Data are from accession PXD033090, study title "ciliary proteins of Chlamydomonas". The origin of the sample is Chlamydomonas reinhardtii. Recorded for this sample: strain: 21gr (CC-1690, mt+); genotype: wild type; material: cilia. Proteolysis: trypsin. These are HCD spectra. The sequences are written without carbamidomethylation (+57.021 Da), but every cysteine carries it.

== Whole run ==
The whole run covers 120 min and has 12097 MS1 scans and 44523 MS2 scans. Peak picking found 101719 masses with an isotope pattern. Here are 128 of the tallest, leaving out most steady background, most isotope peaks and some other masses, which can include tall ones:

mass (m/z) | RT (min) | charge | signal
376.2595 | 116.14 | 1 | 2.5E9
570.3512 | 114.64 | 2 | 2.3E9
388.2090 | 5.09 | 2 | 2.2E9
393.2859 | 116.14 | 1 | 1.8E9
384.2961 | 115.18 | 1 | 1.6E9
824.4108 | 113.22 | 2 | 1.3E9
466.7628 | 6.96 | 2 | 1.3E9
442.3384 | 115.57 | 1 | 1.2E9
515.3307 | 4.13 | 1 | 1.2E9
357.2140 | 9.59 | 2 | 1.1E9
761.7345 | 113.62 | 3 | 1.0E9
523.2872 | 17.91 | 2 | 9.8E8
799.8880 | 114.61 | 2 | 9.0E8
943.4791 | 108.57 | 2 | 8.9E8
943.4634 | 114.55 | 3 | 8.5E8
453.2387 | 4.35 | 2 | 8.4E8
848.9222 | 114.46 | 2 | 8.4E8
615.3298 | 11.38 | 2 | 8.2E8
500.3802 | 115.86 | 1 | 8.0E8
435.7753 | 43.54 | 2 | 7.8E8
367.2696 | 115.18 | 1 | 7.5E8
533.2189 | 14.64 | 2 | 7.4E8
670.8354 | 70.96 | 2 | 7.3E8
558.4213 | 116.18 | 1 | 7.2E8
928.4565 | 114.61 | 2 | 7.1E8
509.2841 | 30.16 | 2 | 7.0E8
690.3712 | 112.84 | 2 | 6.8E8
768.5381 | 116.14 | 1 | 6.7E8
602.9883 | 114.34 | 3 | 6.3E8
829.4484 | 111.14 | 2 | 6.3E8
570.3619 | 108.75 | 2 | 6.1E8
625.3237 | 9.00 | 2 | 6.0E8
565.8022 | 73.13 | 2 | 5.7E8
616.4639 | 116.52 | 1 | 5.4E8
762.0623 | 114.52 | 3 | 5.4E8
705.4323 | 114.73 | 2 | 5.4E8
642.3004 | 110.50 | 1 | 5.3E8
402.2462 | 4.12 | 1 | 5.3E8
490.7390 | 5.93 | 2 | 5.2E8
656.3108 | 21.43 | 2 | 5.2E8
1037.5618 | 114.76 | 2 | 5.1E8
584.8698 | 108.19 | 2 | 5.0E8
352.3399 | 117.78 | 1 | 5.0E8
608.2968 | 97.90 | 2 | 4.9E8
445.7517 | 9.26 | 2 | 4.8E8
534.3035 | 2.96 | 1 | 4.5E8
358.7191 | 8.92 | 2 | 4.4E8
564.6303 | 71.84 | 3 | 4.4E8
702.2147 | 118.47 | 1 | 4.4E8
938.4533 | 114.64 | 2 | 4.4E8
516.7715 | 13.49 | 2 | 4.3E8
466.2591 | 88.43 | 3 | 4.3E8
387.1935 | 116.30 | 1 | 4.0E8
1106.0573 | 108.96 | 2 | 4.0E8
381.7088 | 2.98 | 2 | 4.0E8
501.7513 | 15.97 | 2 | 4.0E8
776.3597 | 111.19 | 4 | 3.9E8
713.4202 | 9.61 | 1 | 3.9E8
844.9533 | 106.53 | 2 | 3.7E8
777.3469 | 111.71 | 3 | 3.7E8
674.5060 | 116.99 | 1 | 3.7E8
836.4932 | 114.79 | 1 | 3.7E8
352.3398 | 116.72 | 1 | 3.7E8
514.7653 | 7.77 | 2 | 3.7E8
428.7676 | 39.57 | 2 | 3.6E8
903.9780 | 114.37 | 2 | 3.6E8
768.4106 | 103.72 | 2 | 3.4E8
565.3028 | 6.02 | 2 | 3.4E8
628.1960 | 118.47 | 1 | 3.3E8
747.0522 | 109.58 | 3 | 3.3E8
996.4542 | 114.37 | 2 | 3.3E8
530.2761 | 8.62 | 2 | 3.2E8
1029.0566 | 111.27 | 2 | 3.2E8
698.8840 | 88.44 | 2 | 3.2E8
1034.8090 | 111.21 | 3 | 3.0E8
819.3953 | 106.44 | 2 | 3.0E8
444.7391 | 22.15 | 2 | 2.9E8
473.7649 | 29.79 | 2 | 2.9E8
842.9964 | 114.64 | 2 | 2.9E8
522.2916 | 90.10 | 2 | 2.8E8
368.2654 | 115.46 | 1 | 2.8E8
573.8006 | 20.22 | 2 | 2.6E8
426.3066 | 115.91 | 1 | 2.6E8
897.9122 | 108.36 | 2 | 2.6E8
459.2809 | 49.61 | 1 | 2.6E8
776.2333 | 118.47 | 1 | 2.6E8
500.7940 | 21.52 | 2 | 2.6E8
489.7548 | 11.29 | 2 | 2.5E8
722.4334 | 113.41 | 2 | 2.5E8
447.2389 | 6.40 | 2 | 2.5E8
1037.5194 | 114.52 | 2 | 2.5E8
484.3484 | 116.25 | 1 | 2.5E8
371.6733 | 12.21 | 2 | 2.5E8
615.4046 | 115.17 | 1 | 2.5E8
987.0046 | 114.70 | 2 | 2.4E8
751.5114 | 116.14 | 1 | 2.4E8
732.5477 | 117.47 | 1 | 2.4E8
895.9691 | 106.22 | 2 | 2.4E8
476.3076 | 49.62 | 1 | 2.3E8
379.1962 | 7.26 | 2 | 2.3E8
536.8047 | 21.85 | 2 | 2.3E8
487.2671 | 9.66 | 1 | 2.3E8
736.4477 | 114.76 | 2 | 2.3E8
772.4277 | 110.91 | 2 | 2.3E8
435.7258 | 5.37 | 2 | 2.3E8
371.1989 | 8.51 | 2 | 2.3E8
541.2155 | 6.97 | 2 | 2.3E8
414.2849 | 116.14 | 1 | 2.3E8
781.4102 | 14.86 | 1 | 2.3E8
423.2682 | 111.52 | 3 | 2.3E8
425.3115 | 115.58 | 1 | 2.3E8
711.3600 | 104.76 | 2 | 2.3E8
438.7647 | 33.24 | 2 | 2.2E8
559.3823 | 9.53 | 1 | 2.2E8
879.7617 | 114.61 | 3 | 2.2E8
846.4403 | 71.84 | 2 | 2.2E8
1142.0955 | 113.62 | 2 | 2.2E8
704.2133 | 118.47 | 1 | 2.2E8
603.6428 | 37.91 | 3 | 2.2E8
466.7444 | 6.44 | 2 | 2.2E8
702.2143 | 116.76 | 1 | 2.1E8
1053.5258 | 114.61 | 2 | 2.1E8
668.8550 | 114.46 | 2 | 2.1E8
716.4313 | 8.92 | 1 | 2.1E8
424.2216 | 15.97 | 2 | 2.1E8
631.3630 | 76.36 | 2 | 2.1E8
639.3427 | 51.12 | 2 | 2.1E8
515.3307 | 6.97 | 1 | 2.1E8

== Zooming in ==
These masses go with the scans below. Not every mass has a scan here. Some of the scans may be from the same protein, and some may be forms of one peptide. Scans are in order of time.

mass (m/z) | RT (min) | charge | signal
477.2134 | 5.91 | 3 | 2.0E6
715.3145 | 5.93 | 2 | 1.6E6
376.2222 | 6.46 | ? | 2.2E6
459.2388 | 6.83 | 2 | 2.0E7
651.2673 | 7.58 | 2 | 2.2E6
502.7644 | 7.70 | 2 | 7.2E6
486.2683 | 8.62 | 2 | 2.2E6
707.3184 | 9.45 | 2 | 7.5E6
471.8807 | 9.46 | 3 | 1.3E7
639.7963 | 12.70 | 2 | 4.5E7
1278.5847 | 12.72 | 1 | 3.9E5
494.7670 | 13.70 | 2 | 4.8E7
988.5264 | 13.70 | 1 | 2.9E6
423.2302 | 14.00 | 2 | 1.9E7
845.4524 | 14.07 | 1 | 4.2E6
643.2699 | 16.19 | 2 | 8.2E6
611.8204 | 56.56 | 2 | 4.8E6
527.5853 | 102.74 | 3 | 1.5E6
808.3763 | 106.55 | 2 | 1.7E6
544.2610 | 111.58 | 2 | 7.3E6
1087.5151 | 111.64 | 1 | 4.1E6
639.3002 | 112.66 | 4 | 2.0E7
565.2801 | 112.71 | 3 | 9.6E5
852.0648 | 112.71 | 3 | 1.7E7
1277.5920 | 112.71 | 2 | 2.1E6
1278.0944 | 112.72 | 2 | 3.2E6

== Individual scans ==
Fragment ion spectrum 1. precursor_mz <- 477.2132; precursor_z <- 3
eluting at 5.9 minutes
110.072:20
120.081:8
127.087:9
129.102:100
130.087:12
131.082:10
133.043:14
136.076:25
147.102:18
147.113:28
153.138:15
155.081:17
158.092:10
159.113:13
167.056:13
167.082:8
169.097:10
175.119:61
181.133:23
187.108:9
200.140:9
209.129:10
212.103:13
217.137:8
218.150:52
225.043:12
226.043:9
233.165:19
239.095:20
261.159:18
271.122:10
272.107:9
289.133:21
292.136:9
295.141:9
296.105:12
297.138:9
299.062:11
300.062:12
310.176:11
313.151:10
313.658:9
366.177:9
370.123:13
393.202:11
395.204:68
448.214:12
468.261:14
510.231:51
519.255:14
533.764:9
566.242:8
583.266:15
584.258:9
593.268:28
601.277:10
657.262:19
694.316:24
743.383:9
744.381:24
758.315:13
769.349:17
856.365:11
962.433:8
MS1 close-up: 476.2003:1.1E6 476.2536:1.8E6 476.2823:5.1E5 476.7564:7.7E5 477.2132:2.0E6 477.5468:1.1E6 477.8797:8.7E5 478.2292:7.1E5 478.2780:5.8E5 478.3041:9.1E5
Annotated peaks: 175.119 -> y1, 395.204 -> y3, 510.231 -> y4, 657.262 -> y5, 758.315 -> y6, 289.133 -> b2, 601.277 -> b6, 158.092 -> y1-NH3, 593.268 -> y5-CH4SO, 694.316 -> y6-CH4SO, 271.122 -> b2-H2O, 272.107 -> b2-NH3, 583.266 -> b6-H2O, 292.136 -> b6-H2O 2+, 212.103 -> internal-PGG, 313.151 -> internal-PGGT, 133.043 -> immonium C(cam), 136.076 -> immonium Y
Peptide: KCPGGTATM[Oxidation]DGYR (confident)
Source protein: Tyrosine-protein kinase ephrin type A/B receptor-like domain-containing protein (CHLRE_16g650600v5, A8J9H7)

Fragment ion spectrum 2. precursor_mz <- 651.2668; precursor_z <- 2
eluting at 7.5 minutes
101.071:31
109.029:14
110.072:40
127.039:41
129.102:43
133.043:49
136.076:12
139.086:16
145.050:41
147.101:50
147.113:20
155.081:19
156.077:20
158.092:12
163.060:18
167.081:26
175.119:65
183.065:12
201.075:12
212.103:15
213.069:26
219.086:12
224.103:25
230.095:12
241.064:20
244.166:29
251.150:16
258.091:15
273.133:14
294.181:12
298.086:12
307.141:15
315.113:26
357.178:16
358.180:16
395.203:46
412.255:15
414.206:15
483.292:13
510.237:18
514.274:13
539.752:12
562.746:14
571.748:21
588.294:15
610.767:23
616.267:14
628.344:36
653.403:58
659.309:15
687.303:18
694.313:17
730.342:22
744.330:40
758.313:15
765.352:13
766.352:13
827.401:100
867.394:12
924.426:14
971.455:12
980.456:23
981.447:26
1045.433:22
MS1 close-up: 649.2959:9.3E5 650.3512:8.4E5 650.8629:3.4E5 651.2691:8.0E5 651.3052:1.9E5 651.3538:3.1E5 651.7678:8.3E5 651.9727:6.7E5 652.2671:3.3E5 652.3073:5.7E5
Relative to scan 1, this peptide measures about 128.10 Da lighter. The peaks in common include scan 1's y1, y3, y4 and y6.
Annotated peaks: 175.119 -> y1, 395.203 -> y3, 510.237 -> y4, 758.313 -> y6, 258.091 -> b2, 315.113 -> b3, 158.092 -> y1-NH3, 694.313 -> y6-CH4SO, 765.352 -> y7-CH4SO, 133.043 -> a1, 230.095 -> a2, 136.076 -> immonium Y
Peptide: CPGGTATM[Oxidation]DGYR (confident)
Source protein: Tyrosine-protein kinase ephrin type A/B receptor-like domain-containing protein (CHLRE_16g650600v5, A8J9H7)

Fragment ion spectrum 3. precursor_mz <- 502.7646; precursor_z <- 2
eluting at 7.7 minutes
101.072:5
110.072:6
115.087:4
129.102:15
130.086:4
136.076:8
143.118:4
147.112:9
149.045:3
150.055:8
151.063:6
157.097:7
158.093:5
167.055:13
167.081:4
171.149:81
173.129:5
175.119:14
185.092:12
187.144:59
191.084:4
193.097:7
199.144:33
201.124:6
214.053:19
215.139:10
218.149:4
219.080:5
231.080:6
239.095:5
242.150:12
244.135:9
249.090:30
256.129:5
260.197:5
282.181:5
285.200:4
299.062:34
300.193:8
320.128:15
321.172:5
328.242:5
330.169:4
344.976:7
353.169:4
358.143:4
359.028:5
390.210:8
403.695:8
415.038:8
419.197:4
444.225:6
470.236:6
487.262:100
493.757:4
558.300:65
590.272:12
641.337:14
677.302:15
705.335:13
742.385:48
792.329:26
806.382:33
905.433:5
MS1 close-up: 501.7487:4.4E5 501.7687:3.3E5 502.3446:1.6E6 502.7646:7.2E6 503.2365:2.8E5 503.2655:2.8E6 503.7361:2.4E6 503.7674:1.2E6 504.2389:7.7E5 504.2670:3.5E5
Annotated peaks: 175.119 -> y1, 390.210 -> y4, 487.262 -> y5, 244.135 -> y5 2+, 558.300 -> y6, 705.335 -> y7, 353.169 -> y7 2+, 806.382 -> y8, 403.695 -> y8 2+, 199.144 -> b2, 300.193 -> b3, 158.093 -> y1-NH3, 470.236 -> y5-NH3, 641.337 -> y7-CH4SO, 321.172 -> y7-CH4SO 2+, 742.385 -> y8-CH4SO, 444.225 -> y9-H2O 2+, 282.181 -> b3-H2O, 171.149 -> a2, 493.757 -> p-H2O 2+, 173.129 -> internal-VT-CO, 191.084 -> internal-M[Oxidation]A-CO, 201.124 -> internal-VT, 219.080 -> internal-M[Oxidation]A, 231.080 -> internal-TM[Oxidation]-H2O, 249.090 -> internal-TM[Oxidation], 256.129 -> internal-PGT, 320.128 -> internal-TM[Oxidation]A, 419.197 -> internal-VTM[Oxidation]A
Peptide: VVTM[Oxidation]APGTGR (confident)
Source protein: Tyrosine-protein kinase ephrin type A/B receptor-like domain-containing protein (CHLRE_16g650600v5, A8J9H7)
Probably mixed in: TLDSPCSAR, 2+, precursor 503.74. Ions: 215.139 -> b2, 330.169 -> b3, 590.272 -> y5, 677.302 -> y6, 792.329 -> y7

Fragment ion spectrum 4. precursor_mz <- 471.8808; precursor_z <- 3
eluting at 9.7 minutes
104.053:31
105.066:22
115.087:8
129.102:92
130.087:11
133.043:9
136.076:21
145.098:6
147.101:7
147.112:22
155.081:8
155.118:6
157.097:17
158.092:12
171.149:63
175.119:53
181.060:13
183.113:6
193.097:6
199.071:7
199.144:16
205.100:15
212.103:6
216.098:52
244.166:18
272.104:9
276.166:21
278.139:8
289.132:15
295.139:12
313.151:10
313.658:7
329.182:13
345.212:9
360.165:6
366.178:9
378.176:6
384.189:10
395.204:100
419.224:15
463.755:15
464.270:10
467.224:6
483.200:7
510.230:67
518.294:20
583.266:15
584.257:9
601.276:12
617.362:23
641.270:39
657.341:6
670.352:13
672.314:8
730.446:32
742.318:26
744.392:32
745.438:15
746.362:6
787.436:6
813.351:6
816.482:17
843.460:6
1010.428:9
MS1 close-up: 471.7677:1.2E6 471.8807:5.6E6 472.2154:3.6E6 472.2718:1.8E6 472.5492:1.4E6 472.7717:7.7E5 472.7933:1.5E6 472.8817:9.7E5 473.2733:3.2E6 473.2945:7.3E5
Against scan 1, the neutral mass is about 16.00 Da lighter. Shared peaks include scan 1's b2, b6, y1, y3 and y4. Moved by the same mass: scan 1's y5 to 641.270, y6 to 742.318.
Annotated peaks: 175.119 -> y1, 395.204 -> y3, 510.230 -> y4, 641.270 -> y5, 742.318 -> y6, 813.351 -> y7, 289.132 -> b2, 601.276 -> b6, 672.314 -> b7, 158.092 -> y1-NH3, 378.176 -> y3-NH3, 1010.428 -> y10-H2O, 272.104 -> b2-NH3, 483.200 -> b5-NH3, 583.266 -> b6-H2O, 212.103 -> internal-PGG, 216.098 -> internal-GGT, 313.151 -> internal-PGGT, 384.189 -> internal-PGGTA, 104.053 -> immonium M, 133.043 -> immonium C(cam), 136.076 -> immonium Y
Peptide: KCPGGTATMDGYR (confident)
Source protein: Tyrosine-protein kinase ephrin type A/B receptor-like domain-containing protein (CHLRE_16g650600v5, A8J9H7)

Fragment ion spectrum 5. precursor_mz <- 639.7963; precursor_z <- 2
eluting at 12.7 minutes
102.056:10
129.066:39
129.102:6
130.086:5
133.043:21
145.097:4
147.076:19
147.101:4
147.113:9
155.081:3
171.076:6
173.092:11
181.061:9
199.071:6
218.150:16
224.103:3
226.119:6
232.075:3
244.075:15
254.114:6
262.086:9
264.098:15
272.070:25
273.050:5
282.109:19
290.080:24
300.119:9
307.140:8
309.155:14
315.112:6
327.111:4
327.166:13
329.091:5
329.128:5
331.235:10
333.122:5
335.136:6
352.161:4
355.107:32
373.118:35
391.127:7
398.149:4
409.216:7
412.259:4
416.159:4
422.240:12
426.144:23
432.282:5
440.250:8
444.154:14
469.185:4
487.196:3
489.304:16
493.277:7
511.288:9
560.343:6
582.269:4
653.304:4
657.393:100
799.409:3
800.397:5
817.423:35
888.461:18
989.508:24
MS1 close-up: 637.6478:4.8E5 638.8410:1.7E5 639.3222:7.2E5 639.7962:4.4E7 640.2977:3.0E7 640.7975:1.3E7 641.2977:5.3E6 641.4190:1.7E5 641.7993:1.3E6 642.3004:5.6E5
Annotated peaks: 147.113 -> y1, 218.150 -> y2, 331.235 -> y3, 432.282 -> y4, 489.304 -> y5, 560.343 -> y6, 657.393 -> y7, 817.423 -> y8, 409.216 -> y8 2+, 888.461 -> y9, 989.508 -> y10, 290.080 -> b2, 391.127 -> b3, 129.102 -> y1-H2O, 130.086 -> y1-NH3, 799.409 -> y8-H2O, 800.397 -> y8-NH3, 272.070 -> b2-H2O, 373.118 -> b3-H2O, 444.154 -> b4-H2O, 102.056 -> a1, 262.086 -> a2, 129.066 -> internal-AG, 145.097 -> internal-TA-CO, 155.081 -> internal-TA-H2O, 173.092 -> internal-TA, 226.119 -> internal-PAG, 232.075 -> internal-AC, 315.112 -> internal-CTA-H2O, 327.166 -> internal-PAGT, 329.128 -> internal-ACP, 333.122 -> internal-CTA, 440.250 -> internal-PAGTI, 511.288 -> internal-PAGTIA, 133.043 -> immonium C(cam)
Peptide: ECTACPAGTIAK (confident)
Source protein: Tyrosine-protein kinase ephrin type A/B receptor-like domain-containing protein (CHLRE_16g650600v5, A8J9H7)

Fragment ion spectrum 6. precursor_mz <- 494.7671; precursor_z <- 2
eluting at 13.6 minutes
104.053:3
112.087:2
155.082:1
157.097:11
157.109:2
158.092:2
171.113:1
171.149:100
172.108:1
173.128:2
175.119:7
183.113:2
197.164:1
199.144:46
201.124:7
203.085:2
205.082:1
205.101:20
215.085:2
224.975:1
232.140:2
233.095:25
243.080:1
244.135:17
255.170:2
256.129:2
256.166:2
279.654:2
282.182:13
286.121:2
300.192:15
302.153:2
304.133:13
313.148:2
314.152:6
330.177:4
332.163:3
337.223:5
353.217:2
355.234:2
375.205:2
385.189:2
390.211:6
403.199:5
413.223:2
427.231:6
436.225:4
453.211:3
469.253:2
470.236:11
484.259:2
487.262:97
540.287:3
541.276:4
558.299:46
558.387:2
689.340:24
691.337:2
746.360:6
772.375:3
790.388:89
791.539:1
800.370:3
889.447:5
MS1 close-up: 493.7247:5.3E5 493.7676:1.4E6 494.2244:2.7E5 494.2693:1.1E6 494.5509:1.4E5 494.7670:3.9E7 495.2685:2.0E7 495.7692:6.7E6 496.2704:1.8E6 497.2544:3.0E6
Compared with scan 3, the neutral mass is about 15.99 Da lighter. Shared peaks include scan 3's b2, b3, y1, y4, y5, y5 2+ and y6. Moved by the same mass: that scan's y7 to 689.340, y8 to 790.388.
Annotated peaks: 175.119 -> y1, 232.140 -> y2, 390.211 -> y4, 487.262 -> y5, 244.135 -> y5 2+, 558.299 -> y6, 279.654 -> y6 2+, 689.340 -> y7, 790.388 -> y8, 199.144 -> b2, 300.192 -> b3, 157.109 -> y1-H2O, 158.092 -> y1-NH3, 469.253 -> y5-H2O, 470.236 -> y5-NH3, 540.287 -> y6-H2O, 541.276 -> y6-NH3, 772.375 -> y8-H2O, 436.225 -> y9-H2O 2+, 282.182 -> b3-H2O, 413.223 -> b4-H2O, 484.259 -> b5-H2O, 171.149 -> a2, 155.082 -> internal-PG, 173.128 -> internal-VT-CO, 183.113 -> internal-VT-H2O, 201.124 -> internal-VT, 203.085 -> internal-MA, 205.101 -> internal-TM-CO, 215.085 -> internal-TM-H2O, 233.095 -> internal-TM, 256.129 -> internal-PGT, 286.121 -> internal-TMA-H2O, 304.133 -> internal-TMA, 313.148 -> internal-PGTG, 314.152 -> internal-VTM-H2O, 332.163 -> internal-VTM, 403.199 -> internal-VTMA, 104.053 -> immonium M, 112.087 -> immonium R-NH3
Peptide: VVTMAPGTGR (confident)
Source protein: Tyrosine-protein kinase ephrin type A/B receptor-like domain-containing protein (CHLRE_16g650600v5, A8J9H7)

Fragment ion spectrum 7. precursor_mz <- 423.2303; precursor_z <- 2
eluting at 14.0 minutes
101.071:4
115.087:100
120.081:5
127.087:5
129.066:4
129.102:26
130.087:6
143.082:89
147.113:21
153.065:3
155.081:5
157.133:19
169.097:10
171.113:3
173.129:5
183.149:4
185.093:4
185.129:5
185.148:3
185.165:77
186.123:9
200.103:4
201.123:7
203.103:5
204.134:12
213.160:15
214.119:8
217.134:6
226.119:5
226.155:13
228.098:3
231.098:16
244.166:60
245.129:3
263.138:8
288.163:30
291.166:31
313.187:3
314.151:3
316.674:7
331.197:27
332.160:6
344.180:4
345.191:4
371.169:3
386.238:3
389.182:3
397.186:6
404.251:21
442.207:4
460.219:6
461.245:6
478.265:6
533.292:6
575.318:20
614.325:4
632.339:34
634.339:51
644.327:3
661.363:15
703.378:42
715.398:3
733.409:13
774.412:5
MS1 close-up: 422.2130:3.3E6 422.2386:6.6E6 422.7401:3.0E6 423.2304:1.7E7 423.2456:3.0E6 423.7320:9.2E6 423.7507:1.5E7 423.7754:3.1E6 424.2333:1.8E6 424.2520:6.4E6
Annotated peaks: 147.113 -> y1, 244.166 -> y2, 331.197 -> y3, 478.265 -> y4, 575.318 -> y5, 288.163 -> y5 2+, 632.339 -> y6, 316.674 -> y6 2+, 703.378 -> y7, 774.412 -> y8, 143.082 -> b2, 214.119 -> b3, 129.102 -> y1-H2O, 130.087 -> y1-NH3, 226.155 -> y2-H2O, 313.187 -> y3-H2O, 614.325 -> y6-H2O, 115.087 -> a2, 186.123 -> a3, 101.071 -> internal-AG-CO, 127.087 -> internal-GP-CO, 129.066 -> internal-AG, 155.081 -> internal-GP, 185.093 -> internal-SP, 200.103 -> internal-AAG, 217.134 -> internal-PF-CO, 226.119 -> internal-AGP, 245.129 -> internal-PF, 314.151 -> internal-PFS-H2O, 332.160 -> internal-PFS, 389.182 -> internal-GPFS, 120.081 -> immonium F
Peptide: AAAGPFSPK (confident)
Source protein: Tyrosine-protein kinase ephrin type A/B receptor-like domain-containing protein (CHLRE_16g650600v5, A8J9H7)

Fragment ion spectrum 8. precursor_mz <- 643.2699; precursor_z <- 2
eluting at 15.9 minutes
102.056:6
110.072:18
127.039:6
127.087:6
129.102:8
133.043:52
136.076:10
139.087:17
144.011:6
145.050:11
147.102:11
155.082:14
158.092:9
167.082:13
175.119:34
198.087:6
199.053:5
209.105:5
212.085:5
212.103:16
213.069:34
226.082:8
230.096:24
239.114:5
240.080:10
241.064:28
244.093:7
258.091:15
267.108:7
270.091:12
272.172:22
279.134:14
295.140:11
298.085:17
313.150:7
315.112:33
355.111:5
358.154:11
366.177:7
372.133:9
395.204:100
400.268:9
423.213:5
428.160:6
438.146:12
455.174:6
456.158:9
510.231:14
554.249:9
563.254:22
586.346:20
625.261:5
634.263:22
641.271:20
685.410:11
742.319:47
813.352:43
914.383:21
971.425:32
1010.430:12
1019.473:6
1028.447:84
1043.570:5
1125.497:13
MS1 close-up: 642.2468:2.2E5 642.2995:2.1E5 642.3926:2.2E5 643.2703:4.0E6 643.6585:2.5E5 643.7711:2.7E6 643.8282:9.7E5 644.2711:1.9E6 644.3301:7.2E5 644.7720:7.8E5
Relative to scan 2, the neutral mass is about 15.99 Da lighter. The peaks in common include scan 2's b2, b3, y1, y3 and y4. Moved by the same mass: scan 2's y6 to 742.319.
Annotated peaks: 175.119 -> y1, 395.204 -> y3, 510.231 -> y4, 641.271 -> y5, 742.319 -> y6, 813.352 -> y7, 971.425 -> y9, 1028.447 -> y10, 1125.497 -> y11, 563.254 -> y11 2+, 258.091 -> b2, 315.112 -> b3, 372.133 -> b4, 158.092 -> y1-NH3, 1010.430 -> y10-H2O, 554.249 -> y11-H2O 2+, 240.080 -> b2-H2O, 455.174 -> b5-H2O, 133.043 -> a1, 230.096 -> a2, 634.263 -> p-H2O 2+, 127.087 -> internal-PG-CO, 155.082 -> internal-PG, 212.103 -> internal-PGG, 313.150 -> internal-PGGT, 136.076 -> immonium Y
Peptide: CPGGTATMDGYR (confident)
Source protein: Tyrosine-protein kinase ephrin type A/B receptor-like domain-containing protein (CHLRE_16g650600v5, A8J9H7)

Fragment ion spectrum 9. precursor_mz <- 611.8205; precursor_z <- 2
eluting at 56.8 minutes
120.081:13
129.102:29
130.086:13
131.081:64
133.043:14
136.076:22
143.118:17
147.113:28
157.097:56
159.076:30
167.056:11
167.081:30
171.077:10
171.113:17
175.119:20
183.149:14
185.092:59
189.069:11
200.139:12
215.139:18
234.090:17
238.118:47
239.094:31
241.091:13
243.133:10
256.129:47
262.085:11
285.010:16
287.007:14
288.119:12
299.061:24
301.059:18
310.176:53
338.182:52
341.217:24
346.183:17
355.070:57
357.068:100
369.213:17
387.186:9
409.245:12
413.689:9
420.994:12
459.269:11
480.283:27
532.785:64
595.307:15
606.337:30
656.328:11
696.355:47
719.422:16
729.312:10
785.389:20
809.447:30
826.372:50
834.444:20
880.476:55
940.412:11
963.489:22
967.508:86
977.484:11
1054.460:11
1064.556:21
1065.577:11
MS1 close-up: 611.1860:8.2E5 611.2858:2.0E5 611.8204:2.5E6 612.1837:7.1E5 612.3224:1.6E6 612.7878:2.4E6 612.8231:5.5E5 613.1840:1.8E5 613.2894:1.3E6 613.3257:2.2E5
Annotated peaks: 147.113 -> y1, 310.176 -> y2, 409.245 -> y3, 480.283 -> y4, 595.307 -> y5, 696.355 -> y6, 809.447 -> y7, 880.476 -> y8, 967.508 -> y9, 1064.556 -> y10, 532.785 -> y10 2+, 159.076 -> b2, 256.129 -> b3, 129.102 -> y1-H2O, 130.086 -> y1-NH3, 238.118 -> b3-H2O, 131.081 -> a2, 288.119 -> internal-TDA, 369.213 -> internal-PSAI, 387.186 -> internal-TDAV, 136.076 -> immonium Y
Peptide: SAPSAITDAVYK (confident)
Source protein: Tyrosine-protein kinase ephrin type A/B receptor-like domain-containing protein (CHLRE_16g650600v5, A8J9H7)

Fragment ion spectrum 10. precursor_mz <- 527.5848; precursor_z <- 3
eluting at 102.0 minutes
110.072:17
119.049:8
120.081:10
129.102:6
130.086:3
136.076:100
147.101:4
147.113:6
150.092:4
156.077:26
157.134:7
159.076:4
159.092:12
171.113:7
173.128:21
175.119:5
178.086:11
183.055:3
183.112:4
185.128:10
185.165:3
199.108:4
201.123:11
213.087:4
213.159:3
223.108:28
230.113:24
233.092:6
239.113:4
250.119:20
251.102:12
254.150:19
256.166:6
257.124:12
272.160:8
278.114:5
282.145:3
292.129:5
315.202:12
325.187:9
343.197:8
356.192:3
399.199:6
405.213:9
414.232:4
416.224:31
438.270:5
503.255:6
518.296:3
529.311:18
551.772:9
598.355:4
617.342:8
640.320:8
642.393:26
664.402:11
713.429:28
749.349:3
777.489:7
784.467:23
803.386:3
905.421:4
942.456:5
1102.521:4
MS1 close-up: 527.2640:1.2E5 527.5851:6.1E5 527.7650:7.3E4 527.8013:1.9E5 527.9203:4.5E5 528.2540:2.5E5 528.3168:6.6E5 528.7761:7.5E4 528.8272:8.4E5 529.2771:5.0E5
Annotated peaks: 156.077 -> y1, 257.124 -> y2, 356.192 -> y3, 503.255 -> y4, 640.320 -> y5, 803.386 -> y6, 1102.521 -> y9, 551.772 -> y9 2+, 251.102 -> b2, 239.113 -> y2-H2O, 233.092 -> b2-H2O, 223.108 -> a2, 110.072 -> immonium H, 120.081 -> immonium F, 136.076 -> immonium Y
Peptide: YSIDPTTYHFVTH (confident)
Source protein: Tyrosine-protein kinase ephrin type A/B receptor-like domain-containing protein (CHLRE_16g650600v5, A8J9H7)

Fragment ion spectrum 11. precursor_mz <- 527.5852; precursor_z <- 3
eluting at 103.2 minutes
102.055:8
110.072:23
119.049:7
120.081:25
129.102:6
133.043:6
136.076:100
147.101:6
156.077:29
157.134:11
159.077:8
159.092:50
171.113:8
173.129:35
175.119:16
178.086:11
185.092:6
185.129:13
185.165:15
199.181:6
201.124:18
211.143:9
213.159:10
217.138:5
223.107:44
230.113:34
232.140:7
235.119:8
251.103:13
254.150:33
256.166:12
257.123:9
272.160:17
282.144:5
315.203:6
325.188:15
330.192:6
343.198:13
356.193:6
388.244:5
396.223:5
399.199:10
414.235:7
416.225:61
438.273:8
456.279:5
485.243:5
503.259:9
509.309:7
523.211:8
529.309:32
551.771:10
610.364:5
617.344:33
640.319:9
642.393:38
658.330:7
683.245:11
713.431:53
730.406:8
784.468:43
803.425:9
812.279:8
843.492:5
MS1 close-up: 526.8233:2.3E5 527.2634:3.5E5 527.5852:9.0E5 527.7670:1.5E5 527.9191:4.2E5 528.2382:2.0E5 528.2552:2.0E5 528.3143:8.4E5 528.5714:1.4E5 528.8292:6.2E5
The same precursor as scan 10. The peaks in common include that scan's b2, y1, y2, y3, y4, y5 and y9 2+.
Annotated peaks: 156.077 -> y1, 257.123 -> y2, 356.193 -> y3, 503.259 -> y4, 640.319 -> y5, 551.771 -> y9 2+, 251.103 -> b2, 485.243 -> y4-H2O, 223.107 -> a2, 110.072 -> immonium H, 120.081 -> immonium F, 136.076 -> immonium Y
Peptide: YSIDPTTYHFVTH (probable)
Source protein: Tyrosine-protein kinase ephrin type A/B receptor-like domain-containing protein (CHLRE_16g650600v5, A8J9H7)

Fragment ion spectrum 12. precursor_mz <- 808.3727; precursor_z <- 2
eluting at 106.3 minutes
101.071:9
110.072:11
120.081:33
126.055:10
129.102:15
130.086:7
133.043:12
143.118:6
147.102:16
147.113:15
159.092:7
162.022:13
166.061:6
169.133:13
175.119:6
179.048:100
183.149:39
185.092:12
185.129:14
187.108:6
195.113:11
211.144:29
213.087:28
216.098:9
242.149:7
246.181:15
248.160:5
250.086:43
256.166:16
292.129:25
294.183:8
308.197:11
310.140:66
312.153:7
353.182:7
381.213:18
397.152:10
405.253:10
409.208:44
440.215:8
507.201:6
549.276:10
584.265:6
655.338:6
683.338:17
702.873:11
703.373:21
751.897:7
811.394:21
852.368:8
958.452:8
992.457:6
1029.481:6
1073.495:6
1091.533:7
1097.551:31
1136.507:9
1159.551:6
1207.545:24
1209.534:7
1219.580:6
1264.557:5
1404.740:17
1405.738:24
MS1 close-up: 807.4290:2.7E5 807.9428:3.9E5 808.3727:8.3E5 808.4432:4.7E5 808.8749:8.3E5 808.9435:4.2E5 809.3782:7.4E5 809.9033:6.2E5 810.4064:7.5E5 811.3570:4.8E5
Annotated peaks: 179.048 -> y1, 250.086 -> y2, 397.152 -> y3, 1207.545 -> y12, 213.087 -> b2, 310.140 -> b3, 409.208 -> b4, 992.457 -> b11, 1091.533 -> b12, 1219.580 -> b13, 507.201 -> y4-H2O, 292.129 -> b3-H2O, 185.092 -> a2, 381.213 -> a4, 195.113 -> internal-PP, 294.183 -> internal-PPV, 353.182 -> internal-PPSA, 440.215 -> internal-PPSAS, 101.071 -> immonium Q, 120.081 -> immonium F, 133.043 -> immonium C(cam)
Peptide: DPPVPPSASSGVQFAC (confident)
Source protein: Tyrosine-protein kinase ephrin type A/B receptor-like domain-containing protein (CHLRE_16g650600v5, A8J9H7)

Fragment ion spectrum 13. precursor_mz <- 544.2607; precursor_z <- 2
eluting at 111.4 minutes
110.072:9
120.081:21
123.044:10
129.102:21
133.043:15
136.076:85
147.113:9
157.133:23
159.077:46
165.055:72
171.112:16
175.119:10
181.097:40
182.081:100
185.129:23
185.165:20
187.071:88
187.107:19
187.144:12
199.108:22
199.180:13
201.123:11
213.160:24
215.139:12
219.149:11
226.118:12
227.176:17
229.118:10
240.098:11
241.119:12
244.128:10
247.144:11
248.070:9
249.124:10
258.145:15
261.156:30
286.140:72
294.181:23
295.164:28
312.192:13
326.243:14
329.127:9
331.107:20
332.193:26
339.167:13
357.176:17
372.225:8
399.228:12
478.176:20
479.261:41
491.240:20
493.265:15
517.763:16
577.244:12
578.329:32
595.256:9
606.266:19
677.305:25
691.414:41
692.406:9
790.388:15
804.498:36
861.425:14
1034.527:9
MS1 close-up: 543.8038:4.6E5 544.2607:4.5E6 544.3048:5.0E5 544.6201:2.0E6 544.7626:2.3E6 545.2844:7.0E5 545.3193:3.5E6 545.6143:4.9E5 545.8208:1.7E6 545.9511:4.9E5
Annotated peaks: 182.081 -> y1, 295.164 -> y2, 493.265 -> y4, 187.107 -> b2, 595.256 -> b5, 329.127 -> b3-H2O, 577.244 -> b5-H2O, 294.181 -> internal-PTL-H2O, 312.192 -> internal-PTL, 120.081 -> immonium F, 133.043 -> immonium C(cam), 136.076 -> immonium Y
Peptide: VSCTFPTLY (confident)
Source protein: Tyrosine-protein kinase ephrin type A/B receptor-like domain-containing protein (CHLRE_16g650600v5, A8J9H7)

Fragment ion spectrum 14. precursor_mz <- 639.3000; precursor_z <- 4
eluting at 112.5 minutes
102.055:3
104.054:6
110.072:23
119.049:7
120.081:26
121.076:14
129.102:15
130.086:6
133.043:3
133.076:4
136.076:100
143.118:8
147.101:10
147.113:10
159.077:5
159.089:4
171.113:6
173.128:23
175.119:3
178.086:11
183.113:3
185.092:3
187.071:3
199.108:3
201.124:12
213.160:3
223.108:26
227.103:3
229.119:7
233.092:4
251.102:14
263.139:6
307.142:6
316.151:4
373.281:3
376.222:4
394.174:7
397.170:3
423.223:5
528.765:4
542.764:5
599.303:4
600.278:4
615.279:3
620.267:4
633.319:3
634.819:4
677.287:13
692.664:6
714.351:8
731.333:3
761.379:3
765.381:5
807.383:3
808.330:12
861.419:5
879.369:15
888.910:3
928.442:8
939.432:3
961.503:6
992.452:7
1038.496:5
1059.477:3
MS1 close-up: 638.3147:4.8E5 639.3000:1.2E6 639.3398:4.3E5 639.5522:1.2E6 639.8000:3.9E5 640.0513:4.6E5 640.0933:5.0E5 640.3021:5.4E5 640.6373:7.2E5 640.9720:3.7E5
Annotated peaks: 147.113 -> y1, 307.142 -> y2, 394.174 -> y3, 620.267 -> y5, 677.287 -> y6, 808.330 -> y7, 879.369 -> y8, 992.452 -> y9, 807.383 -> y14 2+, 888.910 -> y15 2+, 1038.496 -> y18 2+, 692.664 -> y18 3+, 251.102 -> b2, 129.102 -> y1-H2O, 130.086 -> y1-NH3, 233.092 -> b2-H2O, 223.108 -> a2, 171.113 -> internal-PT-CO, 173.128 -> internal-SI-CO, 183.113 -> internal-SI-H2O, 199.108 -> internal-PT, 201.124 -> internal-SI, 227.103 -> internal-PE, 229.119 -> internal-ID, 316.151 -> internal-SID, 600.278 -> internal-PTTYH, 102.055 -> immonium E, 104.054 -> immonium M, 110.072 -> immonium H, 120.081 -> immonium F, 133.043 -> immonium C(cam), 136.076 -> immonium Y
Peptide: YSIDPTTYHFVTHLAMGPESCK (confident)
Source protein: Tyrosine-protein kinase ephrin type A/B receptor-like domain-containing protein (CHLRE_16g650600v5, A8J9H7)

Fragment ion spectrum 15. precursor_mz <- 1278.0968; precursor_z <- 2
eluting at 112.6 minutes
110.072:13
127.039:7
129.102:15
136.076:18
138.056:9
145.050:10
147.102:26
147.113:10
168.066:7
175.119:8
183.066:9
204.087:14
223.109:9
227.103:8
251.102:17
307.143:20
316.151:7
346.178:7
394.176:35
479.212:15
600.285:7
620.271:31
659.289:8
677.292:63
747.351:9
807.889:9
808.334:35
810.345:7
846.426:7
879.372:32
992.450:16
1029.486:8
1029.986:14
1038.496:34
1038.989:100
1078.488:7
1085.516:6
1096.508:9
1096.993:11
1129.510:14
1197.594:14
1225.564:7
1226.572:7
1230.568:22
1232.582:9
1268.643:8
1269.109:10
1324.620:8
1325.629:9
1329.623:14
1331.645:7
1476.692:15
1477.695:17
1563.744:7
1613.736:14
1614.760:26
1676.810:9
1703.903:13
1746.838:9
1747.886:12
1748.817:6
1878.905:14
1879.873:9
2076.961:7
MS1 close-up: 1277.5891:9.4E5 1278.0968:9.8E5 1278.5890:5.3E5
Annotated peaks: 147.113 -> y1, 307.143 -> y2, 394.176 -> y3, 620.271 -> y5, 677.292 -> y6, 808.334 -> y7, 879.372 -> y8, 992.450 -> y9, 1129.510 -> y10, 1230.568 -> y11, 1329.623 -> y12, 1476.692 -> y13, 1613.736 -> y14, 1038.496 -> y18 2+, 251.102 -> b2, 479.212 -> b4, 1078.488 -> b9, 1225.564 -> b10, 1324.620 -> b11, 1746.838 -> b15, 129.102 -> y1-H2O, 659.289 -> y6-H2O, 1029.486 -> y18-H2O 2+, 1029.986 -> y18-NH3 2+, 346.178 -> b3-H2O, 223.109 -> a2, 227.103 -> internal-PE, 316.151 -> internal-SID, 747.351 -> internal-PTTYHF, 110.072 -> immonium H, 136.076 -> immonium Y, 1038.989 -> y18 2+ isotope, 1226.572 -> b10 isotope, 1325.629 -> b11 isotope, 1477.695 -> y13 isotope
Peptide: YSIDPTTYHFVTHLAMGPESCK isolated at M+1 (confident)
Source protein: Tyrosine-protein kinase ephrin type A/B receptor-like domain-containing protein (CHLRE_16g650600v5, A8J9H7)

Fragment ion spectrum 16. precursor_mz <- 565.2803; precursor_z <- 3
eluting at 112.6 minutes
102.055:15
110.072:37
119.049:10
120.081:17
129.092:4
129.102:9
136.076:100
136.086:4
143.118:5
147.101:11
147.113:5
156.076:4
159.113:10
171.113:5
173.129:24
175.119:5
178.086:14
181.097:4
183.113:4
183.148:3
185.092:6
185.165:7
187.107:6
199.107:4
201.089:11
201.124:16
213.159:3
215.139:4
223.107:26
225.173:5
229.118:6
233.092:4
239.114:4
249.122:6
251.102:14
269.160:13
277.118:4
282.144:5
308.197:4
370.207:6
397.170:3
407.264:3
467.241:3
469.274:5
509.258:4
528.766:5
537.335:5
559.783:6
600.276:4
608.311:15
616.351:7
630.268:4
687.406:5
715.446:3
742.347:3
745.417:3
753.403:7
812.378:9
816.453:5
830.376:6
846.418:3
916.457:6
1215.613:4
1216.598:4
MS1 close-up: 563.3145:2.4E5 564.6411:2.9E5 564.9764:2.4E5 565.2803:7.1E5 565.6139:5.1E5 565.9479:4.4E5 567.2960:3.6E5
Compared with scan 11, the neutral mass is about 113.09 Da heavier. Shared peaks include that scan's b2. Moved by the same mass: scan 11's y1 to 269.160 (y2 here), y2 to 370.207 (y3 here), y3 to 469.274 (y4 here), y4 to 616.351 (y5 here), y5 to 753.403 (y6 here).
Annotated peaks: 269.160 -> y2, 370.207 -> y3, 469.274 -> y4, 616.351 -> y5, 753.403 -> y6, 916.457 -> y7, 509.258 -> y8 2+, 559.783 -> y9 2+, 1215.613 -> y10, 608.311 -> y10 2+, 251.102 -> b2, 233.092 -> b2-H2O, 223.107 -> a2, 171.113 -> internal-PT-CO, 173.129 -> internal-SI-CO, 181.097 -> internal-PT-H2O, 183.113 -> internal-SI-H2O, 199.107 -> internal-PT, 201.124 -> internal-SI, 229.118 -> internal-ID, 239.114 -> internal-TH, 600.276 -> internal-PTTYH, 110.072 -> immonium H, 120.081 -> immonium F, 136.076 -> immonium Y
Peptide: YSIDPTTYHFVTHL (confident)
Source protein: Tyrosine-protein kinase ephrin type A/B receptor-like domain-containing protein (CHLRE_16g650600v5, A8J9H7)

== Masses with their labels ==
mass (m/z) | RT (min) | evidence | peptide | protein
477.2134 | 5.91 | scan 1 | KCPGGTATM[Oxidation]DGYR | Tyrosine-protein kinase ephrin type A/B receptor-like domain-containing protein (A8J9H7)
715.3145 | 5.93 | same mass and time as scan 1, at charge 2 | KCPGGTATM[Oxidation]DGYR | Tyrosine-protein kinase ephrin type A/B receptor-like domain-containing protein (A8J9H7)
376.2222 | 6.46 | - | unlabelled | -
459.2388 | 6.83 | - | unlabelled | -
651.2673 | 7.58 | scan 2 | CPGGTATM[Oxidation]DGYR | Tyrosine-protein kinase ephrin type A/B receptor-like domain-containing protein (A8J9H7)
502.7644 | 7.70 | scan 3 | VVTM[Oxidation]APGTGR | Tyrosine-protein kinase ephrin type A/B receptor-like domain-containing protein (A8J9H7)
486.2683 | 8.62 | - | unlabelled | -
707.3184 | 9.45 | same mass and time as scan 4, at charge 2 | KCPGGTATMDGYR | Tyrosine-protein kinase ephrin type A/B receptor-like domain-containing protein (A8J9H7)
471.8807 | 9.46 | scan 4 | KCPGGTATMDGYR | Tyrosine-protein kinase ephrin type A/B receptor-like domain-containing protein (A8J9H7)
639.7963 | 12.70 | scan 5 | ECTACPAGTIAK | Tyrosine-protein kinase ephrin type A/B receptor-like domain-containing protein (A8J9H7)
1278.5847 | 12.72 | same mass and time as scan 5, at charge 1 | ECTACPAGTIAK | Tyrosine-protein kinase ephrin type A/B receptor-like domain-containing protein (A8J9H7)
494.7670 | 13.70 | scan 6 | VVTMAPGTGR | Tyrosine-protein kinase ephrin type A/B receptor-like domain-containing protein (A8J9H7)
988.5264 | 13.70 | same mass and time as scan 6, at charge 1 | VVTMAPGTGR | Tyrosine-protein kinase ephrin type A/B receptor-like domain-containing protein (A8J9H7)
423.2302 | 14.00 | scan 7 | AAAGPFSPK | Tyrosine-protein kinase ephrin type A/B receptor-like domain-containing protein (A8J9H7)
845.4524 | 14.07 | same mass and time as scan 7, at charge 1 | AAAGPFSPK | Tyrosine-protein kinase ephrin type A/B receptor-like domain-containing protein (A8J9H7)
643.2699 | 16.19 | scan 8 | CPGGTATMDGYR | Tyrosine-protein kinase ephrin type A/B receptor-like domain-containing protein (A8J9H7)
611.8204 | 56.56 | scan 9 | SAPSAITDAVYK | Tyrosine-protein kinase ephrin type A/B receptor-like domain-containing protein (A8J9H7)
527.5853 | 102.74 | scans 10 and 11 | YSIDPTTYHFVTH | Tyrosine-protein kinase ephrin type A/B receptor-like domain-containing protein (A8J9H7)
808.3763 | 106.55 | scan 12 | DPPVPPSASSGVQFAC | Tyrosine-protein kinase ephrin type A/B receptor-like domain-containing protein (A8J9H7)
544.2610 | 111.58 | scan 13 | VSCTFPTLY | Tyrosine-protein kinase ephrin type A/B receptor-like domain-containing protein (A8J9H7)
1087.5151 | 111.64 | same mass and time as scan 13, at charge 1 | VSCTFPTLY | Tyrosine-protein kinase ephrin type A/B receptor-like domain-containing protein (A8J9H7)
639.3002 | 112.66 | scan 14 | YSIDPTTYHFVTHLAMGPESCK | Tyrosine-protein kinase ephrin type A/B receptor-like domain-containing protein (A8J9H7)
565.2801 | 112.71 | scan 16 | YSIDPTTYHFVTHL | Tyrosine-protein kinase ephrin type A/B receptor-like domain-containing protein (A8J9H7)
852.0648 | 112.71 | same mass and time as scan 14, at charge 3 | YSIDPTTYHFVTHLAMGPESCK | Tyrosine-protein kinase ephrin type A/B receptor-like domain-containing protein (A8J9H7)
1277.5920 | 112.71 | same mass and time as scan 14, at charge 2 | YSIDPTTYHFVTHLAMGPESCK | Tyrosine-protein kinase ephrin type A/B receptor-like domain-containing protein (A8J9H7)
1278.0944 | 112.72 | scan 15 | YSIDPTTYHFVTHLAMGPESCK isolated at M+1 | Tyrosine-protein kinase ephrin type A/B receptor-like domain-containing protein (A8J9H7)

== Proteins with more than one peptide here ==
- Scans 1, 2, 3, 4, 5, 6, 7, 8, 9, 10, 11, 12, 13, 14, 15 and 16: 11 peptides of Tyrosine-protein kinase ephrin type A/B receptor-like domain-containing protein (CHLRE_16g650600v5, A8J9H7). These scans cover residues 1037-1052, 1064-1075, 1098-1125, 1215-1227, 1243-1254 and 1264-1285 of its 1987 residues.